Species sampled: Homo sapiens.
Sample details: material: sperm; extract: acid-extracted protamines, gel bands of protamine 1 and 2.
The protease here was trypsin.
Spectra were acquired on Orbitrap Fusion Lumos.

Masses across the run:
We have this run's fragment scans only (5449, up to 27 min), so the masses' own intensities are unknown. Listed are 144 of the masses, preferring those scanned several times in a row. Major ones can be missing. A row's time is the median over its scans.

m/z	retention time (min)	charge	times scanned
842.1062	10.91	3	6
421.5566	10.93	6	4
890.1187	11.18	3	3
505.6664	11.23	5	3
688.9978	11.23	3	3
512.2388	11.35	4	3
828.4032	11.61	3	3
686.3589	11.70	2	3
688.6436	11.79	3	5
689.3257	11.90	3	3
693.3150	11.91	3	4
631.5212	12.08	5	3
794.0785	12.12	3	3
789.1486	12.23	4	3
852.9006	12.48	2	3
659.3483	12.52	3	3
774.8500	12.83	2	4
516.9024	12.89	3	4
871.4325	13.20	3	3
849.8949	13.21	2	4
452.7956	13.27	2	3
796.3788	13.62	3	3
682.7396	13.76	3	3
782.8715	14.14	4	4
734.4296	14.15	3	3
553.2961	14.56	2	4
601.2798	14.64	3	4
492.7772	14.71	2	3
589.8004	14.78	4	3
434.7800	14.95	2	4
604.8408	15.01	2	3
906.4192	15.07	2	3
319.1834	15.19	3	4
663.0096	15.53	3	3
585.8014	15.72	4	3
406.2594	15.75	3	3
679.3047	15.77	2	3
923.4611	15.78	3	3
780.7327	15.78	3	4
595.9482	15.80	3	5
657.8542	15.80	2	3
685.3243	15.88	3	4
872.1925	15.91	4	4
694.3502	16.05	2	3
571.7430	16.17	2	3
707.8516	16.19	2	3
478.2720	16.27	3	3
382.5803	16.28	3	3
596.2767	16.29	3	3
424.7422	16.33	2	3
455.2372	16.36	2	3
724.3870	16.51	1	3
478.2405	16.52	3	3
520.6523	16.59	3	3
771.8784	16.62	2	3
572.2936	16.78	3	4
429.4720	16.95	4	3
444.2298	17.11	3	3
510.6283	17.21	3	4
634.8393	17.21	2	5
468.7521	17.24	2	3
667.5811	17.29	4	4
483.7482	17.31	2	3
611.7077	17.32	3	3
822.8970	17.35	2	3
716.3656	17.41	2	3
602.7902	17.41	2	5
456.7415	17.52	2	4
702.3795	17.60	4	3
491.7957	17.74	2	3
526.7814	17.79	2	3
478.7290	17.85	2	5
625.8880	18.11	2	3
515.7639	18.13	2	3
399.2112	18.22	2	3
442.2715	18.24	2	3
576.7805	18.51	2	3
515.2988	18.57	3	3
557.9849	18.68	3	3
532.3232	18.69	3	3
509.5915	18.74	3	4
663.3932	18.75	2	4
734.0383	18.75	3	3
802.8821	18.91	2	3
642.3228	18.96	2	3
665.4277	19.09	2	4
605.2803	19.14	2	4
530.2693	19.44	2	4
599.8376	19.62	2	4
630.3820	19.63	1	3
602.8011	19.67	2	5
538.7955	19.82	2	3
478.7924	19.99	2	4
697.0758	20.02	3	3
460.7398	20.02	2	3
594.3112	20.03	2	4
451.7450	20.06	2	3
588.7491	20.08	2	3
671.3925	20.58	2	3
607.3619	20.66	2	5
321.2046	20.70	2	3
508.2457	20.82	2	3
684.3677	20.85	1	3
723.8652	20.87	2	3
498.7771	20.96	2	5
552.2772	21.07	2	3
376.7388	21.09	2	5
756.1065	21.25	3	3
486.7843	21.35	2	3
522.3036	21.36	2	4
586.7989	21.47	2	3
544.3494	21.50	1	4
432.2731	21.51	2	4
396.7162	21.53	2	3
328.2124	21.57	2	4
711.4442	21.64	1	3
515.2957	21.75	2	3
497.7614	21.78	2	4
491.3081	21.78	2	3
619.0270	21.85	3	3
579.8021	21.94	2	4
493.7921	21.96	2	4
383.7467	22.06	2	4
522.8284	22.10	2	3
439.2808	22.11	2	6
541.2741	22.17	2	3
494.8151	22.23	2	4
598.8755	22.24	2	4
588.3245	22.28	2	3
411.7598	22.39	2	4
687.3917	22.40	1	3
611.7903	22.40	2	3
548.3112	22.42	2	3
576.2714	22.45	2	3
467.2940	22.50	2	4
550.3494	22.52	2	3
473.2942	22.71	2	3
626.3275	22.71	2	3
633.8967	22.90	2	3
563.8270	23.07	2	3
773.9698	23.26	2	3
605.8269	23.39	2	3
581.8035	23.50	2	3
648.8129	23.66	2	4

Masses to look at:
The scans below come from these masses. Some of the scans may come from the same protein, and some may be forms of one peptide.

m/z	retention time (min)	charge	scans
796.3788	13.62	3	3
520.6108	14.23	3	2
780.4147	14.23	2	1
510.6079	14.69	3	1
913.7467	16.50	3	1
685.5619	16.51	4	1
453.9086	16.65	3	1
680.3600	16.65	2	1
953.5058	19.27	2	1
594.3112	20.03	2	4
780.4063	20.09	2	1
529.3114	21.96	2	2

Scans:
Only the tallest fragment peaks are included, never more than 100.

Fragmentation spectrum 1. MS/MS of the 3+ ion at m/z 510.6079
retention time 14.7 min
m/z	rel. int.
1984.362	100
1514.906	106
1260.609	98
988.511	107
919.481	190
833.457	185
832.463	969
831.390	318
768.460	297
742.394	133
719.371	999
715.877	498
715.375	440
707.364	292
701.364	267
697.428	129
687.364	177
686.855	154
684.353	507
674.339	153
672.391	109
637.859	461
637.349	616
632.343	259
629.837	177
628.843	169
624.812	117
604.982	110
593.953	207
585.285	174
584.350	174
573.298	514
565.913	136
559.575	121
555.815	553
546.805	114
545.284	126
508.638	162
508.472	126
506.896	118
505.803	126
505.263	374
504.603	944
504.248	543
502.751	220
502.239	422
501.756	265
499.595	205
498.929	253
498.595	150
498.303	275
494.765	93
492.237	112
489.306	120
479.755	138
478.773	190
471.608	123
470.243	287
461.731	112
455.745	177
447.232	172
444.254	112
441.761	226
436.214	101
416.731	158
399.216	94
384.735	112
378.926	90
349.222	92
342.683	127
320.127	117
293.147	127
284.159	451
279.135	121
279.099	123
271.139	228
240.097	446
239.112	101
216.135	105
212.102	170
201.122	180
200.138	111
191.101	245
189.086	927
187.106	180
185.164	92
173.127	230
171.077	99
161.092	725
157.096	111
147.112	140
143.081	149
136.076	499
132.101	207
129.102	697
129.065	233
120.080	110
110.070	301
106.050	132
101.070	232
Peak identities: 101.070 = a1 | 110.070 = immonium H | 129.102 = y1-18 | 136.076 = immonium Y | 147.112 = y1 | 239.112 = b2-18 | 240.097 = b2-17 | 349.222 = y6^2 | 384.735 = y7^2 | 441.761 = y8^2 | 498.303 = y9^2 | 504.603 = prec-18^3 | 546.805 = y10-18^2 | 555.815 = y10^2 | 584.350 = y5 | 628.843 = y11-17^2 | 637.349 = y11^2 | 697.428 = y6 | 768.460 = y7
Proposed sequence: QQYDLNALHKATK
ID confidence: high
Also possible: none in contention
From: Semenogelin-2 (SEMG2, Q02383)

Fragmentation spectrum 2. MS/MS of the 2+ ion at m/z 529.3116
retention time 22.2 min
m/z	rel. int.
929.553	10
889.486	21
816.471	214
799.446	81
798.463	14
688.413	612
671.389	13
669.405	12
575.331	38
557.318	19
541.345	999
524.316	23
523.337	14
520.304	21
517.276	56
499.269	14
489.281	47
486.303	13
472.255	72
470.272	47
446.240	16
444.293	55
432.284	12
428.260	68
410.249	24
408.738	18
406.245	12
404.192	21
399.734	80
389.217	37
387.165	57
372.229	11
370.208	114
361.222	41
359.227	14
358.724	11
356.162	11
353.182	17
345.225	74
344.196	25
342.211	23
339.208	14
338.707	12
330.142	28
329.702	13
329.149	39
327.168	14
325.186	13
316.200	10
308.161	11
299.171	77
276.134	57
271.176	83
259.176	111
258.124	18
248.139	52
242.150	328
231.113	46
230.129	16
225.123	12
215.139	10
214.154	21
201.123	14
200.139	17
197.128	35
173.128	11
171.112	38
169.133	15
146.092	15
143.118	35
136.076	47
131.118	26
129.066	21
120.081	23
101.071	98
Peak identities: 101.071 = a2 | 120.081 = immonium F | 129.066 = b2 | 143.118 = internal GL-28 | 169.133 = internal PV-28 | 171.112 = internal GL | 197.128 = internal PV | 214.154 = a3 | 242.150 = b3 | 248.139 = internal QF-28 | 271.176 = y5^2 | 276.134 = internal QF | 299.171 = internal GLQ | 342.211 = a4 | 344.196 = internal FPV | 345.225 = y3 | 353.182 = b4-17 | 370.208 = b4 | 389.217 = internal LQF | 408.738 = y7^2 | 410.249 = internal PVGR | 444.293 = y4 | 446.240 = internal GLQF | 472.255 = internal QFPV | 489.281 = a5 | 499.269 = b5-18 | 517.276 = b5 | 520.304 = prec-18^2 | 524.316 = y5-17 | 541.345 = y5 | 671.389 = y6-17 | 688.413 = y6 | 799.446 = y7-17 | 816.471 = y7 | 929.553 = y8
Proposed sequence: AGLQFPVGRI
ID confidence: high
Also possible: none in contention
From: Histone H2A type 1-A (H2AC1, Q96QV6) (or a close relative)

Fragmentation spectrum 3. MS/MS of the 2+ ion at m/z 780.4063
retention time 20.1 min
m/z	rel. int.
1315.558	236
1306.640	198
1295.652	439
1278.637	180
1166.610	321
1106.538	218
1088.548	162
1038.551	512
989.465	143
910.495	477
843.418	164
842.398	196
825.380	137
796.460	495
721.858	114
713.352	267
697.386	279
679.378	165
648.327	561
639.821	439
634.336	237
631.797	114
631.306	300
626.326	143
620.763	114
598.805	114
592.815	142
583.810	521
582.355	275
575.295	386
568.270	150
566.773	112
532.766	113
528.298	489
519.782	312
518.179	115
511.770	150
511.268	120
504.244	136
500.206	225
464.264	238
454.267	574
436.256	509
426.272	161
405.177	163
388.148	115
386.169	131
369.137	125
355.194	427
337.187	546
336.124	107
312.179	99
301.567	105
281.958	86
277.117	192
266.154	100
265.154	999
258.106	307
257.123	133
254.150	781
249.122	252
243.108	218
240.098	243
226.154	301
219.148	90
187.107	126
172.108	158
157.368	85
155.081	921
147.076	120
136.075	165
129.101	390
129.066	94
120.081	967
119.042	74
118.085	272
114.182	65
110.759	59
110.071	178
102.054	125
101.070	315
Peak identities: 101.070 = immonium Q | 102.054 = immonium E | 118.085 = y1 | 120.081 = immonium F | 155.081 = b2 | 226.154 = a3 | 240.098 = internal QE-18 | 243.108 = internal NQ | 249.122 = internal EF-28 | 254.150 = b3 | 257.123 = internal QQ | 258.106 = internal QE | 265.154 = y2 | 277.117 = internal EF | 337.187 = b4-18 | 355.194 = b4 | 405.177 = internal QEF | 426.272 = a5 | 436.256 = b5-18 | 454.267 = b5 | 500.206 = internal NQQE | 504.244 = y4-18 | 511.268 = b10-17^2 | 511.770 = b10-17^2 isotope | 519.782 = b10^2 | 575.295 = b11-17^2 | 582.355 = b6 | 583.810 = b11^2 | 639.821 = b12-17^2 | 648.327 = b12^2 | 679.378 = b7-18 | 697.386 = b7 | 713.352 = b13-17^2 | 721.858 = b13^2 | 796.460 = b8 | 910.495 = b9 | 1038.551 = b10 | 1088.548 = y9-18 | 1106.538 = y9 | 1166.610 = b11 | 1278.637 = b12-17 | 1295.652 = b12 | 1306.640 = y11
Proposed sequence: PGVTVKDVNQQEFV
ID confidence: high
Also possible: none in contention
From: Small ribosomal subunit protein eS19 (RPS19, P39019)

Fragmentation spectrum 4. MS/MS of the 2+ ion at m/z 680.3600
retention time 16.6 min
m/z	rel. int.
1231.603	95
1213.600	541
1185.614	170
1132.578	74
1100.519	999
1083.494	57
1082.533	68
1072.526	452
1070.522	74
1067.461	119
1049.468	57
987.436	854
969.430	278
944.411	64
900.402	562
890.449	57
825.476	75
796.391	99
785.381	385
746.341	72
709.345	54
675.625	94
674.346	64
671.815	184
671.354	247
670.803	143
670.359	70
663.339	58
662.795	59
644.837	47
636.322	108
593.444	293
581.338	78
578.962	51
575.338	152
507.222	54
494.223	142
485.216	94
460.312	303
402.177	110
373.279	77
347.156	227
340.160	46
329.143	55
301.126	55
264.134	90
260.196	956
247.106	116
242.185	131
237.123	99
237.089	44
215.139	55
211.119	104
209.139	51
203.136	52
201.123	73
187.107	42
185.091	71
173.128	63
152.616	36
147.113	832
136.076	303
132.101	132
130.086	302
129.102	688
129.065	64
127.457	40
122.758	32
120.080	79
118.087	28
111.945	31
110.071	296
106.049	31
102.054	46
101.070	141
Peak identities: 102.054 = immonium E | 129.102 = y1-18 | 130.086 = y1-17 | 147.113 = y1 | 173.128 = internal SI-28 | 201.123 = internal SI | 211.119 = b2-17 | 242.185 = y2-18 | 260.196 = y2 | 340.160 = b3-17 | 373.279 = y3 | 460.312 = y4 | 485.216 = b9-18^2 | 494.223 = b9^2 | 575.338 = y5 | 636.322 = y11-17^2 | 644.837 = y11^2 | 670.359 = b6 | 671.354 = prec-18^2 | 785.381 = b7 | 890.449 = y8 | 900.402 = b8 | 969.430 = b9-18 | 987.436 = b9 | 1072.526 = a10 | 1083.494 = b10-17 | 1100.519 = b10 | 1132.578 = y10 | 1185.614 = a11 | 1213.600 = b11
Proposed sequence: ARELAEDDSILK
ID confidence: high
Also possible: none in contention
From: ATP synthase F(0) complex subunit e, mitochondrial (ATP5ME, P56385)

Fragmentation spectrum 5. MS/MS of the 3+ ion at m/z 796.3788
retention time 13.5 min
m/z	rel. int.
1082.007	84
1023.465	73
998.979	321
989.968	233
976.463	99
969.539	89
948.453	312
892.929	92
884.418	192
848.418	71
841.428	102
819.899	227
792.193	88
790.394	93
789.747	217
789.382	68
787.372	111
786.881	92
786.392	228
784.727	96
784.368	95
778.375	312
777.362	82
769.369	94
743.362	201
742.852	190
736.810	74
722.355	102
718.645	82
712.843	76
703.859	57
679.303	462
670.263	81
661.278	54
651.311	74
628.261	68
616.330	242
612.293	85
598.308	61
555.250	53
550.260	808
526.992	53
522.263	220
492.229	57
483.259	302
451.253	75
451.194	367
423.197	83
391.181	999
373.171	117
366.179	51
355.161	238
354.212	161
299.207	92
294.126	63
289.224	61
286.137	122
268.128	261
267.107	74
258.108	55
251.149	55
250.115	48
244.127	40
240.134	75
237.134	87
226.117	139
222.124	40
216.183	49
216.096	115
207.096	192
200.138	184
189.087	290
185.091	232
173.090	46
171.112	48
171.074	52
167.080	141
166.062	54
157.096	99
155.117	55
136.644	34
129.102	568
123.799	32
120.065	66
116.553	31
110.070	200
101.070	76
Peak identities: 101.070 = immonium Q | 189.087 = y2-18 | 200.138 = b2 | 207.096 = y2 | 268.128 = internal TPS-18 | 286.137 = internal TPS | 294.126 = y3 | 299.207 = b3 | 354.212 = internal PQK | 355.161 = internal EPQ | 373.171 = y4-18 | 391.181 = y4 | 492.229 = y5 | 598.308 = b6-18 | 616.330 = b6 | 670.263 = internal PNEDVD | 703.859 = b13-18^2 | 712.843 = b13^2 | 819.899 = b15^2 | 841.428 = b8 | 884.418 = b16^2 | 948.453 = b17^2 | 969.539 = b9 | 989.968 = b18-18^2 | 998.979 = b18^2 | 1082.007 = b20-18^2
Proposed sequence: AKVTSEPQKPNEDVDEQTPSTS
ID confidence: high
Also possible: none in contention
From: Uncharacterized protein CXorf51A (CXorf51A, A0A1B0GTR3)

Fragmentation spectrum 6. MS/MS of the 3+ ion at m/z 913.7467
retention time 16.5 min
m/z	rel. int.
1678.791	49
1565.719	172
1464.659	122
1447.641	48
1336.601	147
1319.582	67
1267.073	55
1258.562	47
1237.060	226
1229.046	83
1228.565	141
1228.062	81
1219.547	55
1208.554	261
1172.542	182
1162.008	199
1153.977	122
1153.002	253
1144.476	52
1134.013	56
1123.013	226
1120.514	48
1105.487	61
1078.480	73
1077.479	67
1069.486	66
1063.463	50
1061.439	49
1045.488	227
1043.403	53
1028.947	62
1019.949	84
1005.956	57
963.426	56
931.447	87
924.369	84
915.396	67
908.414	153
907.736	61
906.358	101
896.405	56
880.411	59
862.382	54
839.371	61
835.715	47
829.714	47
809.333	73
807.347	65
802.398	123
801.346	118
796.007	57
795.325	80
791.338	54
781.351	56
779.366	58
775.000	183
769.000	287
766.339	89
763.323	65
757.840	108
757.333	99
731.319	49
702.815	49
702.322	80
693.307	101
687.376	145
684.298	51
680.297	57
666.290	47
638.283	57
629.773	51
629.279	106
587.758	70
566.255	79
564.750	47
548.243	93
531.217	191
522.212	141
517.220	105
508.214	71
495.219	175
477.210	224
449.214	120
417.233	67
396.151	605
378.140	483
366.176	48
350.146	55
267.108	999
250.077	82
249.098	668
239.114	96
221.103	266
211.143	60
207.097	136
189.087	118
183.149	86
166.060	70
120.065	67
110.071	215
Peak identities: 110.071 = immonium H | 120.065 = y1 | 183.149 = internal PI-28 | 189.087 = y2-18 | 207.097 = y2 | 211.143 = internal PI | 239.114 = a2 | 249.098 = b2-18 | 267.108 = b2 | 366.176 = internal HEV | 378.140 = b3-18 | 396.151 = b3 | 417.233 = y4 | 477.210 = b4-18 | 495.219 = b4 | 522.212 = b9-18^2 | 531.217 = b9^2 | 548.243 = b5-18 | 566.255 = b5 | 587.758 = b10^2 | 629.279 = b11-18^2 | 629.773 = b11-17^2 | 638.283 = b11^2 | 687.376 = y6 | 693.307 = b12-18^2 | 757.333 = b13-18^2 | 757.840 = b13-18^2 isotope | 766.339 = b13^2 | 781.351 = a7 | 791.338 = b7-18 | 802.398 = y7 | 809.333 = b7 | 906.358 = b8-18 | 907.736 = prec-18^3 | 924.369 = b8 | 931.447 = y8 | 1045.488 = y9 | 1078.480 = y18-18^2 | 1123.013 = y19^2 | 1153.002 = b19-18^2 | 1162.008 = b19^2 | 1172.542 = y20^2 | 1208.554 = y10 | 1228.062 = y21-18^2 | 1228.565 = y21-18^2 isotope | 1237.060 = y21^2 | 1258.562 = b21-17^2 | 1267.073 = b21^2 | 1319.582 = y11-17 | 1336.601 = y11 | 1447.641 = y12-17 | 1464.659 = y12 | 1565.719 = y13 | 1678.791 = y14
Proposed sequence: EHEVAQDDHLTQQYNEDRNPIST
ID confidence: high
Also possible: none in contention
From: Semenogelin-2 (SEMG2, Q02383)

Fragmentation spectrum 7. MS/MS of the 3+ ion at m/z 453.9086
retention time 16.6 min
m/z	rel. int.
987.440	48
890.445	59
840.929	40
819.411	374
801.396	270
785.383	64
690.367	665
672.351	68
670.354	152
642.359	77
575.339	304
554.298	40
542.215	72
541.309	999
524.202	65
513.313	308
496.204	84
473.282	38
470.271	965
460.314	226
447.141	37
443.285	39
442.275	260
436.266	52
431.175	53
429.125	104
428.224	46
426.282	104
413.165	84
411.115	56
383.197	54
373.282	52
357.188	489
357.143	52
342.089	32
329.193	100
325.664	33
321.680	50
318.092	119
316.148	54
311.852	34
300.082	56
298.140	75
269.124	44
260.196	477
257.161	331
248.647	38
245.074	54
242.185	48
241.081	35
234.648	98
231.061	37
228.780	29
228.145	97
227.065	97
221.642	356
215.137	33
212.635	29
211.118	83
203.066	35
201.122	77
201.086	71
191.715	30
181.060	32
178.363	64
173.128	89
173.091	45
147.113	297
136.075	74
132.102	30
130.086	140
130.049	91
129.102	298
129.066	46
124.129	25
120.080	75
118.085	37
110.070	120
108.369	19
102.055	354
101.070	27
The same neutral mass as scan 4, at another charge and at about the same time. Recurring here: that scan's b7, b9, y1, y2, y3, y4, y5 and y8.
Peak identities: 102.055 = immonium E | 129.102 = y1-18 | 130.086 = y1-17 | 147.113 = y1 | 173.091 = internal AE-28 | 173.128 = internal SI-28 | 201.086 = internal AE | 201.122 = internal SI | 203.066 = internal DS | 211.118 = b2-17 | 227.065 = internal ED-18 | 228.145 = b2 | 231.061 = internal DD | 242.185 = y2-18 | 245.074 = internal ED | 260.196 = y2 | 298.140 = internal DSI-18 | 300.082 = internal DDS-18 | 316.148 = internal DSI | 318.092 = internal DDS | 329.193 = a3 | 357.188 = b3 | 373.282 = y3 | 431.175 = internal DDSI | 442.275 = a4 | 443.285 = y4-17 | 460.314 = y4 | 470.271 = b4 | 513.313 = a5 | 541.309 = b5 | 575.339 = y5 | 642.359 = a6 | 670.354 = b6 | 672.351 = y6-18 | 690.367 = y6 | 785.383 = b7 | 801.396 = y7-18 | 819.411 = y7 | 890.445 = y8 | 987.440 = b9
Proposed sequence: ARELAEDDSILK
ID confidence: high
Also possible: none in contention
From: ATP synthase F(0) complex subunit e, mitochondrial (ATP5ME, P56385)

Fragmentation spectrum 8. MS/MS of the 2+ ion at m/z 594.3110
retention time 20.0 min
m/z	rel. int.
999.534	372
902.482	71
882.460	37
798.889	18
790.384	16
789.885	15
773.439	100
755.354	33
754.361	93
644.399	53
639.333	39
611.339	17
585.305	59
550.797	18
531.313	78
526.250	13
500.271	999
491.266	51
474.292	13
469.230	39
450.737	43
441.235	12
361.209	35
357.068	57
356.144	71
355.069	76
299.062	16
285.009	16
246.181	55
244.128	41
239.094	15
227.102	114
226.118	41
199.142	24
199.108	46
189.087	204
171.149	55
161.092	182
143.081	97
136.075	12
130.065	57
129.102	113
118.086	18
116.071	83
Peak identities: 118.086 = y1 | 161.092 = a2 | 189.087 = b2 | 199.108 = internal TP | 227.102 = internal PE | 244.128 = internal DK | 246.181 = y2 | 356.144 = internal PEE | 361.209 = y3 | 469.230 = internal PEEL | 474.292 = y4 | 491.266 = y9-18^2 | 500.271 = y9^2 | 526.250 = internal PEELG | 531.313 = y5 | 550.797 = y10^2 | 585.305 = prec-18^2 | 639.333 = internal PEELGL | 644.399 = y6 | 773.439 = y7 | 902.482 = y8 | 999.534 = y9
Proposed sequence: STPEELGLDKV
ID confidence: high
Also possible: none in contention
From: Cytochrome c oxidase subunit 5A, mitochondrial (COX5A, P20674)

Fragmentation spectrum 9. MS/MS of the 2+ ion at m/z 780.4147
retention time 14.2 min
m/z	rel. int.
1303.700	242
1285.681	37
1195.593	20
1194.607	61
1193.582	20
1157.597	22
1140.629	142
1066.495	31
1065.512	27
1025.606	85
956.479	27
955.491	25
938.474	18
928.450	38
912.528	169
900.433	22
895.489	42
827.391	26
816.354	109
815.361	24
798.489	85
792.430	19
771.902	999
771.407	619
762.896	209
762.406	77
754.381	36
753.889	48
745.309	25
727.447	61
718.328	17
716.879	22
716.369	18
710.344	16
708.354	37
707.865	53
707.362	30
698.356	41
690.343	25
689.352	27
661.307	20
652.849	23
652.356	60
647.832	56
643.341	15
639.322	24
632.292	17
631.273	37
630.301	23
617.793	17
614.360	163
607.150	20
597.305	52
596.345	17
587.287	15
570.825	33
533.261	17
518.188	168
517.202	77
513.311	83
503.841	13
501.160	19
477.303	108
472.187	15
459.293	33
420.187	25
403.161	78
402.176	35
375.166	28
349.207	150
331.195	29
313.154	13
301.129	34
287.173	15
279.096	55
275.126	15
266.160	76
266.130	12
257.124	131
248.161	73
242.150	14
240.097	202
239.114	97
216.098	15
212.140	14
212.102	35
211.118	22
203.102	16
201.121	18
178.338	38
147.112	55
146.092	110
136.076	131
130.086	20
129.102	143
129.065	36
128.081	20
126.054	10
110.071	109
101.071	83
Peak identities: 101.071 = a1 | 110.071 = immonium H | 129.102 = y1-18 | 130.086 = y1-17 | 136.076 = immonium Y | 147.112 = y1 | 203.102 = internal TT | 239.114 = b2-18 | 240.097 = b2-17 | 248.161 = y2 | 257.124 = b2 | 266.160 = internal HK | 279.096 = internal YD | 331.195 = y3-18 | 349.207 = y3 | 402.176 = b3-18 | 403.161 = b3-17 | 420.187 = b3 | 459.293 = y4-18 | 477.303 = y4 | 513.311 = y9^2 | 517.202 = b4-18 | 518.188 = b4-17 | 533.261 = b9-18^2 | 570.825 = y10^2 | 596.345 = y5-18 | 597.305 = b10-18^2 | 614.360 = y5 | 630.301 = b5-18 | 631.273 = b5-17 | 643.341 = y11-18^2 | 647.832 = b11-18^2 | 652.356 = y11^2 | 698.356 = b12-18^2 | 707.362 = b12^2 | 707.865 = y12-17^2 | 727.447 = y6 | 745.309 = b6-17 | 771.407 = prec-18^2 | 771.902 = prec-17^2 | 798.489 = y7 | 815.361 = b7-18 | 816.354 = b7-17 | 895.489 = y8-17 | 912.528 = y8 | 928.450 = b8-18 | 1025.606 = y9 | 1065.512 = b9-18 | 1066.495 = b9-17 | 1140.629 = y10 | 1194.607 = b10-17 | 1285.681 = y11-18 | 1303.700 = y11
Proposed sequence: QQYDLNALHKTTK
ID confidence: high
Also possible: none in contention
From: Semenogelin-1 (SEMG1, P04279)

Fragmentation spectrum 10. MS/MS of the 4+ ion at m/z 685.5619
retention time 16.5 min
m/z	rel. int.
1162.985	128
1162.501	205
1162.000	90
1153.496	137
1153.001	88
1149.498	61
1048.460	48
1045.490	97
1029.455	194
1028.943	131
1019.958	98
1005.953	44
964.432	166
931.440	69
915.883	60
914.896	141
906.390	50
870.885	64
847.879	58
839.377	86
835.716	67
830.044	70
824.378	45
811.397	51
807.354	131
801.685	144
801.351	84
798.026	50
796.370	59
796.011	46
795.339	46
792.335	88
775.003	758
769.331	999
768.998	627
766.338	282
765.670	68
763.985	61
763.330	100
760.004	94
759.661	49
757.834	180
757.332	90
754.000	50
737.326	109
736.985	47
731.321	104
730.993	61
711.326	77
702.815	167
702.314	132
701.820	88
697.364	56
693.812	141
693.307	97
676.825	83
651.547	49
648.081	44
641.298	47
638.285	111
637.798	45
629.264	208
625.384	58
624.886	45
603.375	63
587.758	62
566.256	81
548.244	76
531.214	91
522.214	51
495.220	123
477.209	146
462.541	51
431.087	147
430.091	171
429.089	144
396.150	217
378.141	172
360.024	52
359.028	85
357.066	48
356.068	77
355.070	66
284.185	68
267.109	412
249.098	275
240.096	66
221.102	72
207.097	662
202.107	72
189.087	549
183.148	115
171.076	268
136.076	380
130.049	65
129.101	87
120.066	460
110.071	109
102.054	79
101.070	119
The same neutral mass as scan 6, in a different charge state and at about the same time. Shared peaks include scan 6's b10^2, b11^2, b13^2, b19^2, y1, y2, y8 and y9.
Peak identities: 101.070 = immonium Q | 102.054 = a1 | 110.071 = immonium H | 120.066 = y1 | 136.076 = immonium Y | 189.087 = y2-18 | 207.097 = y2 | 249.098 = b2-18 | 267.109 = b2 | 378.141 = b3-18 | 396.150 = b3 | 477.209 = b4-18 | 495.220 = b4 | 522.214 = b9-18^2 | 531.214 = b9^2 | 548.244 = b5-18 | 566.256 = b5 | 587.758 = b10^2 | 638.285 = b11^2 | 693.307 = b12-18^2 | 693.812 = b12-18^2 isotope | 702.314 = b12^2 | 702.815 = b12^2 isotope | 736.985 = b18^3 | 737.326 = b18^3 isotope | 757.332 = b13-18^2 | 757.834 = b13-17^2 | 766.338 = b13^2 | 775.003 = b19^3 | 807.354 = b20^3 | 847.879 = b14^2 | 931.440 = y8 | 1045.490 = y9 | 1153.001 = b19-18^2 | 1153.496 = b19-17^2 | 1162.000 = b19^2 | 1162.501 = b19^2 isotope
Proposed sequence: EHEVAQDDHLTQQYNEDRNPIST
ID confidence: high
Also possible: none in contention
From: Semenogelin-2 (SEMG2, Q02383)

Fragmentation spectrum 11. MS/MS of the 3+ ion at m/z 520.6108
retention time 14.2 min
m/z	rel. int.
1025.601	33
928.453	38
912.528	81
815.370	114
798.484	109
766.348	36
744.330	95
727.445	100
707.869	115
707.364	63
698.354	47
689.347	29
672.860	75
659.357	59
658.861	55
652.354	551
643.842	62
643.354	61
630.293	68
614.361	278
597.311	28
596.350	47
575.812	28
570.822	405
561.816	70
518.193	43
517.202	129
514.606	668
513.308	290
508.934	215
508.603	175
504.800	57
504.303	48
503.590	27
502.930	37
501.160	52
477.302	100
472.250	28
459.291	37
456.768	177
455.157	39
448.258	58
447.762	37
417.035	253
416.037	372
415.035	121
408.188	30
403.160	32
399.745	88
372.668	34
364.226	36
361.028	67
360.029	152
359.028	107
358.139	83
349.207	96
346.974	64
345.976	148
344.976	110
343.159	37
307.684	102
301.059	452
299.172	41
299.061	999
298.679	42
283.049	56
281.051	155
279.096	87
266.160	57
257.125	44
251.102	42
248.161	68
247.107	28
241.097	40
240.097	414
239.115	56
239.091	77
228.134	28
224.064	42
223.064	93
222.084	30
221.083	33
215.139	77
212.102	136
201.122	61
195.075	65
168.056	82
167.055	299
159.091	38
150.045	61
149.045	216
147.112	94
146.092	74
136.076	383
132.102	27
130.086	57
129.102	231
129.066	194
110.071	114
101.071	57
The same neutral mass as scan 9, in a different charge state and at about the same time. Shared peaks include that scan's y5, y6, y7, y8, y9, y9^2, y10^2 and y11^2.
Peak identities: 101.071 = a1 | 110.071 = immonium H | 129.102 = y1-18 | 130.086 = y1-17 | 136.076 = immonium Y | 147.112 = y1 | 228.134 = internal LN | 239.115 = b2-18 | 240.097 = b2-17 | 248.161 = y2 | 251.102 = internal YD-28 | 257.125 = b2 | 266.160 = internal HK | 279.096 = internal YD | 298.679 = y5-18^2 | 299.172 = y5-17^2 | 307.684 = y5^2 | 343.159 = internal DLN | 349.207 = y3 | 364.226 = y6^2 | 399.745 = y7^2 | 403.160 = b3-17 | 447.762 = y8-18^2 | 448.258 = y8-17^2 | 456.768 = y8^2 | 459.291 = y4-18 | 477.302 = y4 | 504.303 = y9-18^2 | 504.800 = y9-17^2 | 513.308 = y9^2 | 514.606 = prec-18^3 | 517.202 = b4-18 | 518.193 = b4-17 | 561.816 = y10-18^2 | 570.822 = y10^2 | 596.350 = y5-18 | 597.311 = b10-18^2 | 614.361 = y5 | 630.293 = b5-18 | 643.354 = y11-18^2 | 643.842 = y11-17^2 | 652.354 = y11^2 | 698.354 = b12-18^2 | 707.364 = b12^2 | 707.869 = y12-17^2 | 727.445 = y6 | 744.330 = b6-18 | 798.484 = y7 | 815.370 = b7-18 | 912.528 = y8 | 928.453 = b8-18 | 1025.601 = y9
Proposed sequence: QQYDLNALHKTTK
ID confidence: high
Also possible: none in contention
From: Semenogelin-1 (SEMG1, P04279)

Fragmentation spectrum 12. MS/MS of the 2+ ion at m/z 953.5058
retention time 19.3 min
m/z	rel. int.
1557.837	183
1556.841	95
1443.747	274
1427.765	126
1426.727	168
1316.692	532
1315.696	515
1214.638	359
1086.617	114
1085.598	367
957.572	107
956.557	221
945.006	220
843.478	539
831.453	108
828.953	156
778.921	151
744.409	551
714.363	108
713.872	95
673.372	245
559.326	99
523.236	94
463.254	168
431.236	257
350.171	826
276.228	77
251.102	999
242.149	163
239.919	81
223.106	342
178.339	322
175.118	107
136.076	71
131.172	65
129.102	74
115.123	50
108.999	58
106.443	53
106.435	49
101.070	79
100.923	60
Peak identities: 101.070 = immonium Q | 136.076 = immonium Y | 175.118 = y1 | 223.106 = a2 | 242.149 = internal LQ | 251.102 = b2 | 350.171 = b3 | 431.236 = y3 | 463.254 = b4 | 559.326 = y4 | 673.372 = y5 | 713.872 = y12-17^2 | 744.409 = y6 | 778.921 = y13^2 | 843.478 = y7 | 956.557 = y8 | 1085.598 = y9 | 1214.638 = y10 | 1315.696 = y11 | 1316.692 = y11 isotope | 1426.727 = y12-17 | 1443.747 = y12 | 1556.841 = y13
Proposed sequence: SYVLQTEELVANKQQR
ID confidence: high
Also possible: none in contention
From: Semenogelin-1 (SEMG1, P04279)

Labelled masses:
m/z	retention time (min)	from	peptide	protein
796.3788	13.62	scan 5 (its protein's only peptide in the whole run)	AKVTSEPQKPNEDVDEQTPSTS	CXorf51A (rests on one peptide)
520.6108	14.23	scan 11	QQYDLNALHKTTK	SEMG1
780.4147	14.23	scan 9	QQYDLNALHKTTK	SEMG1
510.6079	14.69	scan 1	QQYDLNALHKATK	SEMG2
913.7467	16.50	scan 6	EHEVAQDDHLTQQYNEDRNPIST	SEMG2
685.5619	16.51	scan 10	EHEVAQDDHLTQQYNEDRNPIST	SEMG2
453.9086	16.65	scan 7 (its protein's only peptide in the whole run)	ARELAEDDSILK	ATP5ME (rests on one peptide)
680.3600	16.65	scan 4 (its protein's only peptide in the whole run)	ARELAEDDSILK	ATP5ME (rests on one peptide)
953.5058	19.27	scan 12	SYVLQTEELVANKQQR	SEMG1
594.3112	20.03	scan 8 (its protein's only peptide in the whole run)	STPEELGLDKV	COX5A (rests on one peptide)
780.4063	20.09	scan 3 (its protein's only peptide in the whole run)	PGVTVKDVNQQEFV	RPS19 (rests on one peptide)
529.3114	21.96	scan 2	AGLQFPVGRI	H2AC1 (or a close relative)

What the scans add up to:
- Scans 1, 6 and 10: 2 peptides of Semenogelin-2 (SEMG2, Q02383). These scans cover residues 83-95 and 560-582 of its 582 residues.
- Scans 9, 11 and 12: 2 peptides of Semenogelin-1 (SEMG1, P04279). These scans cover residues 83-95 and 193-208 of its 462 residues.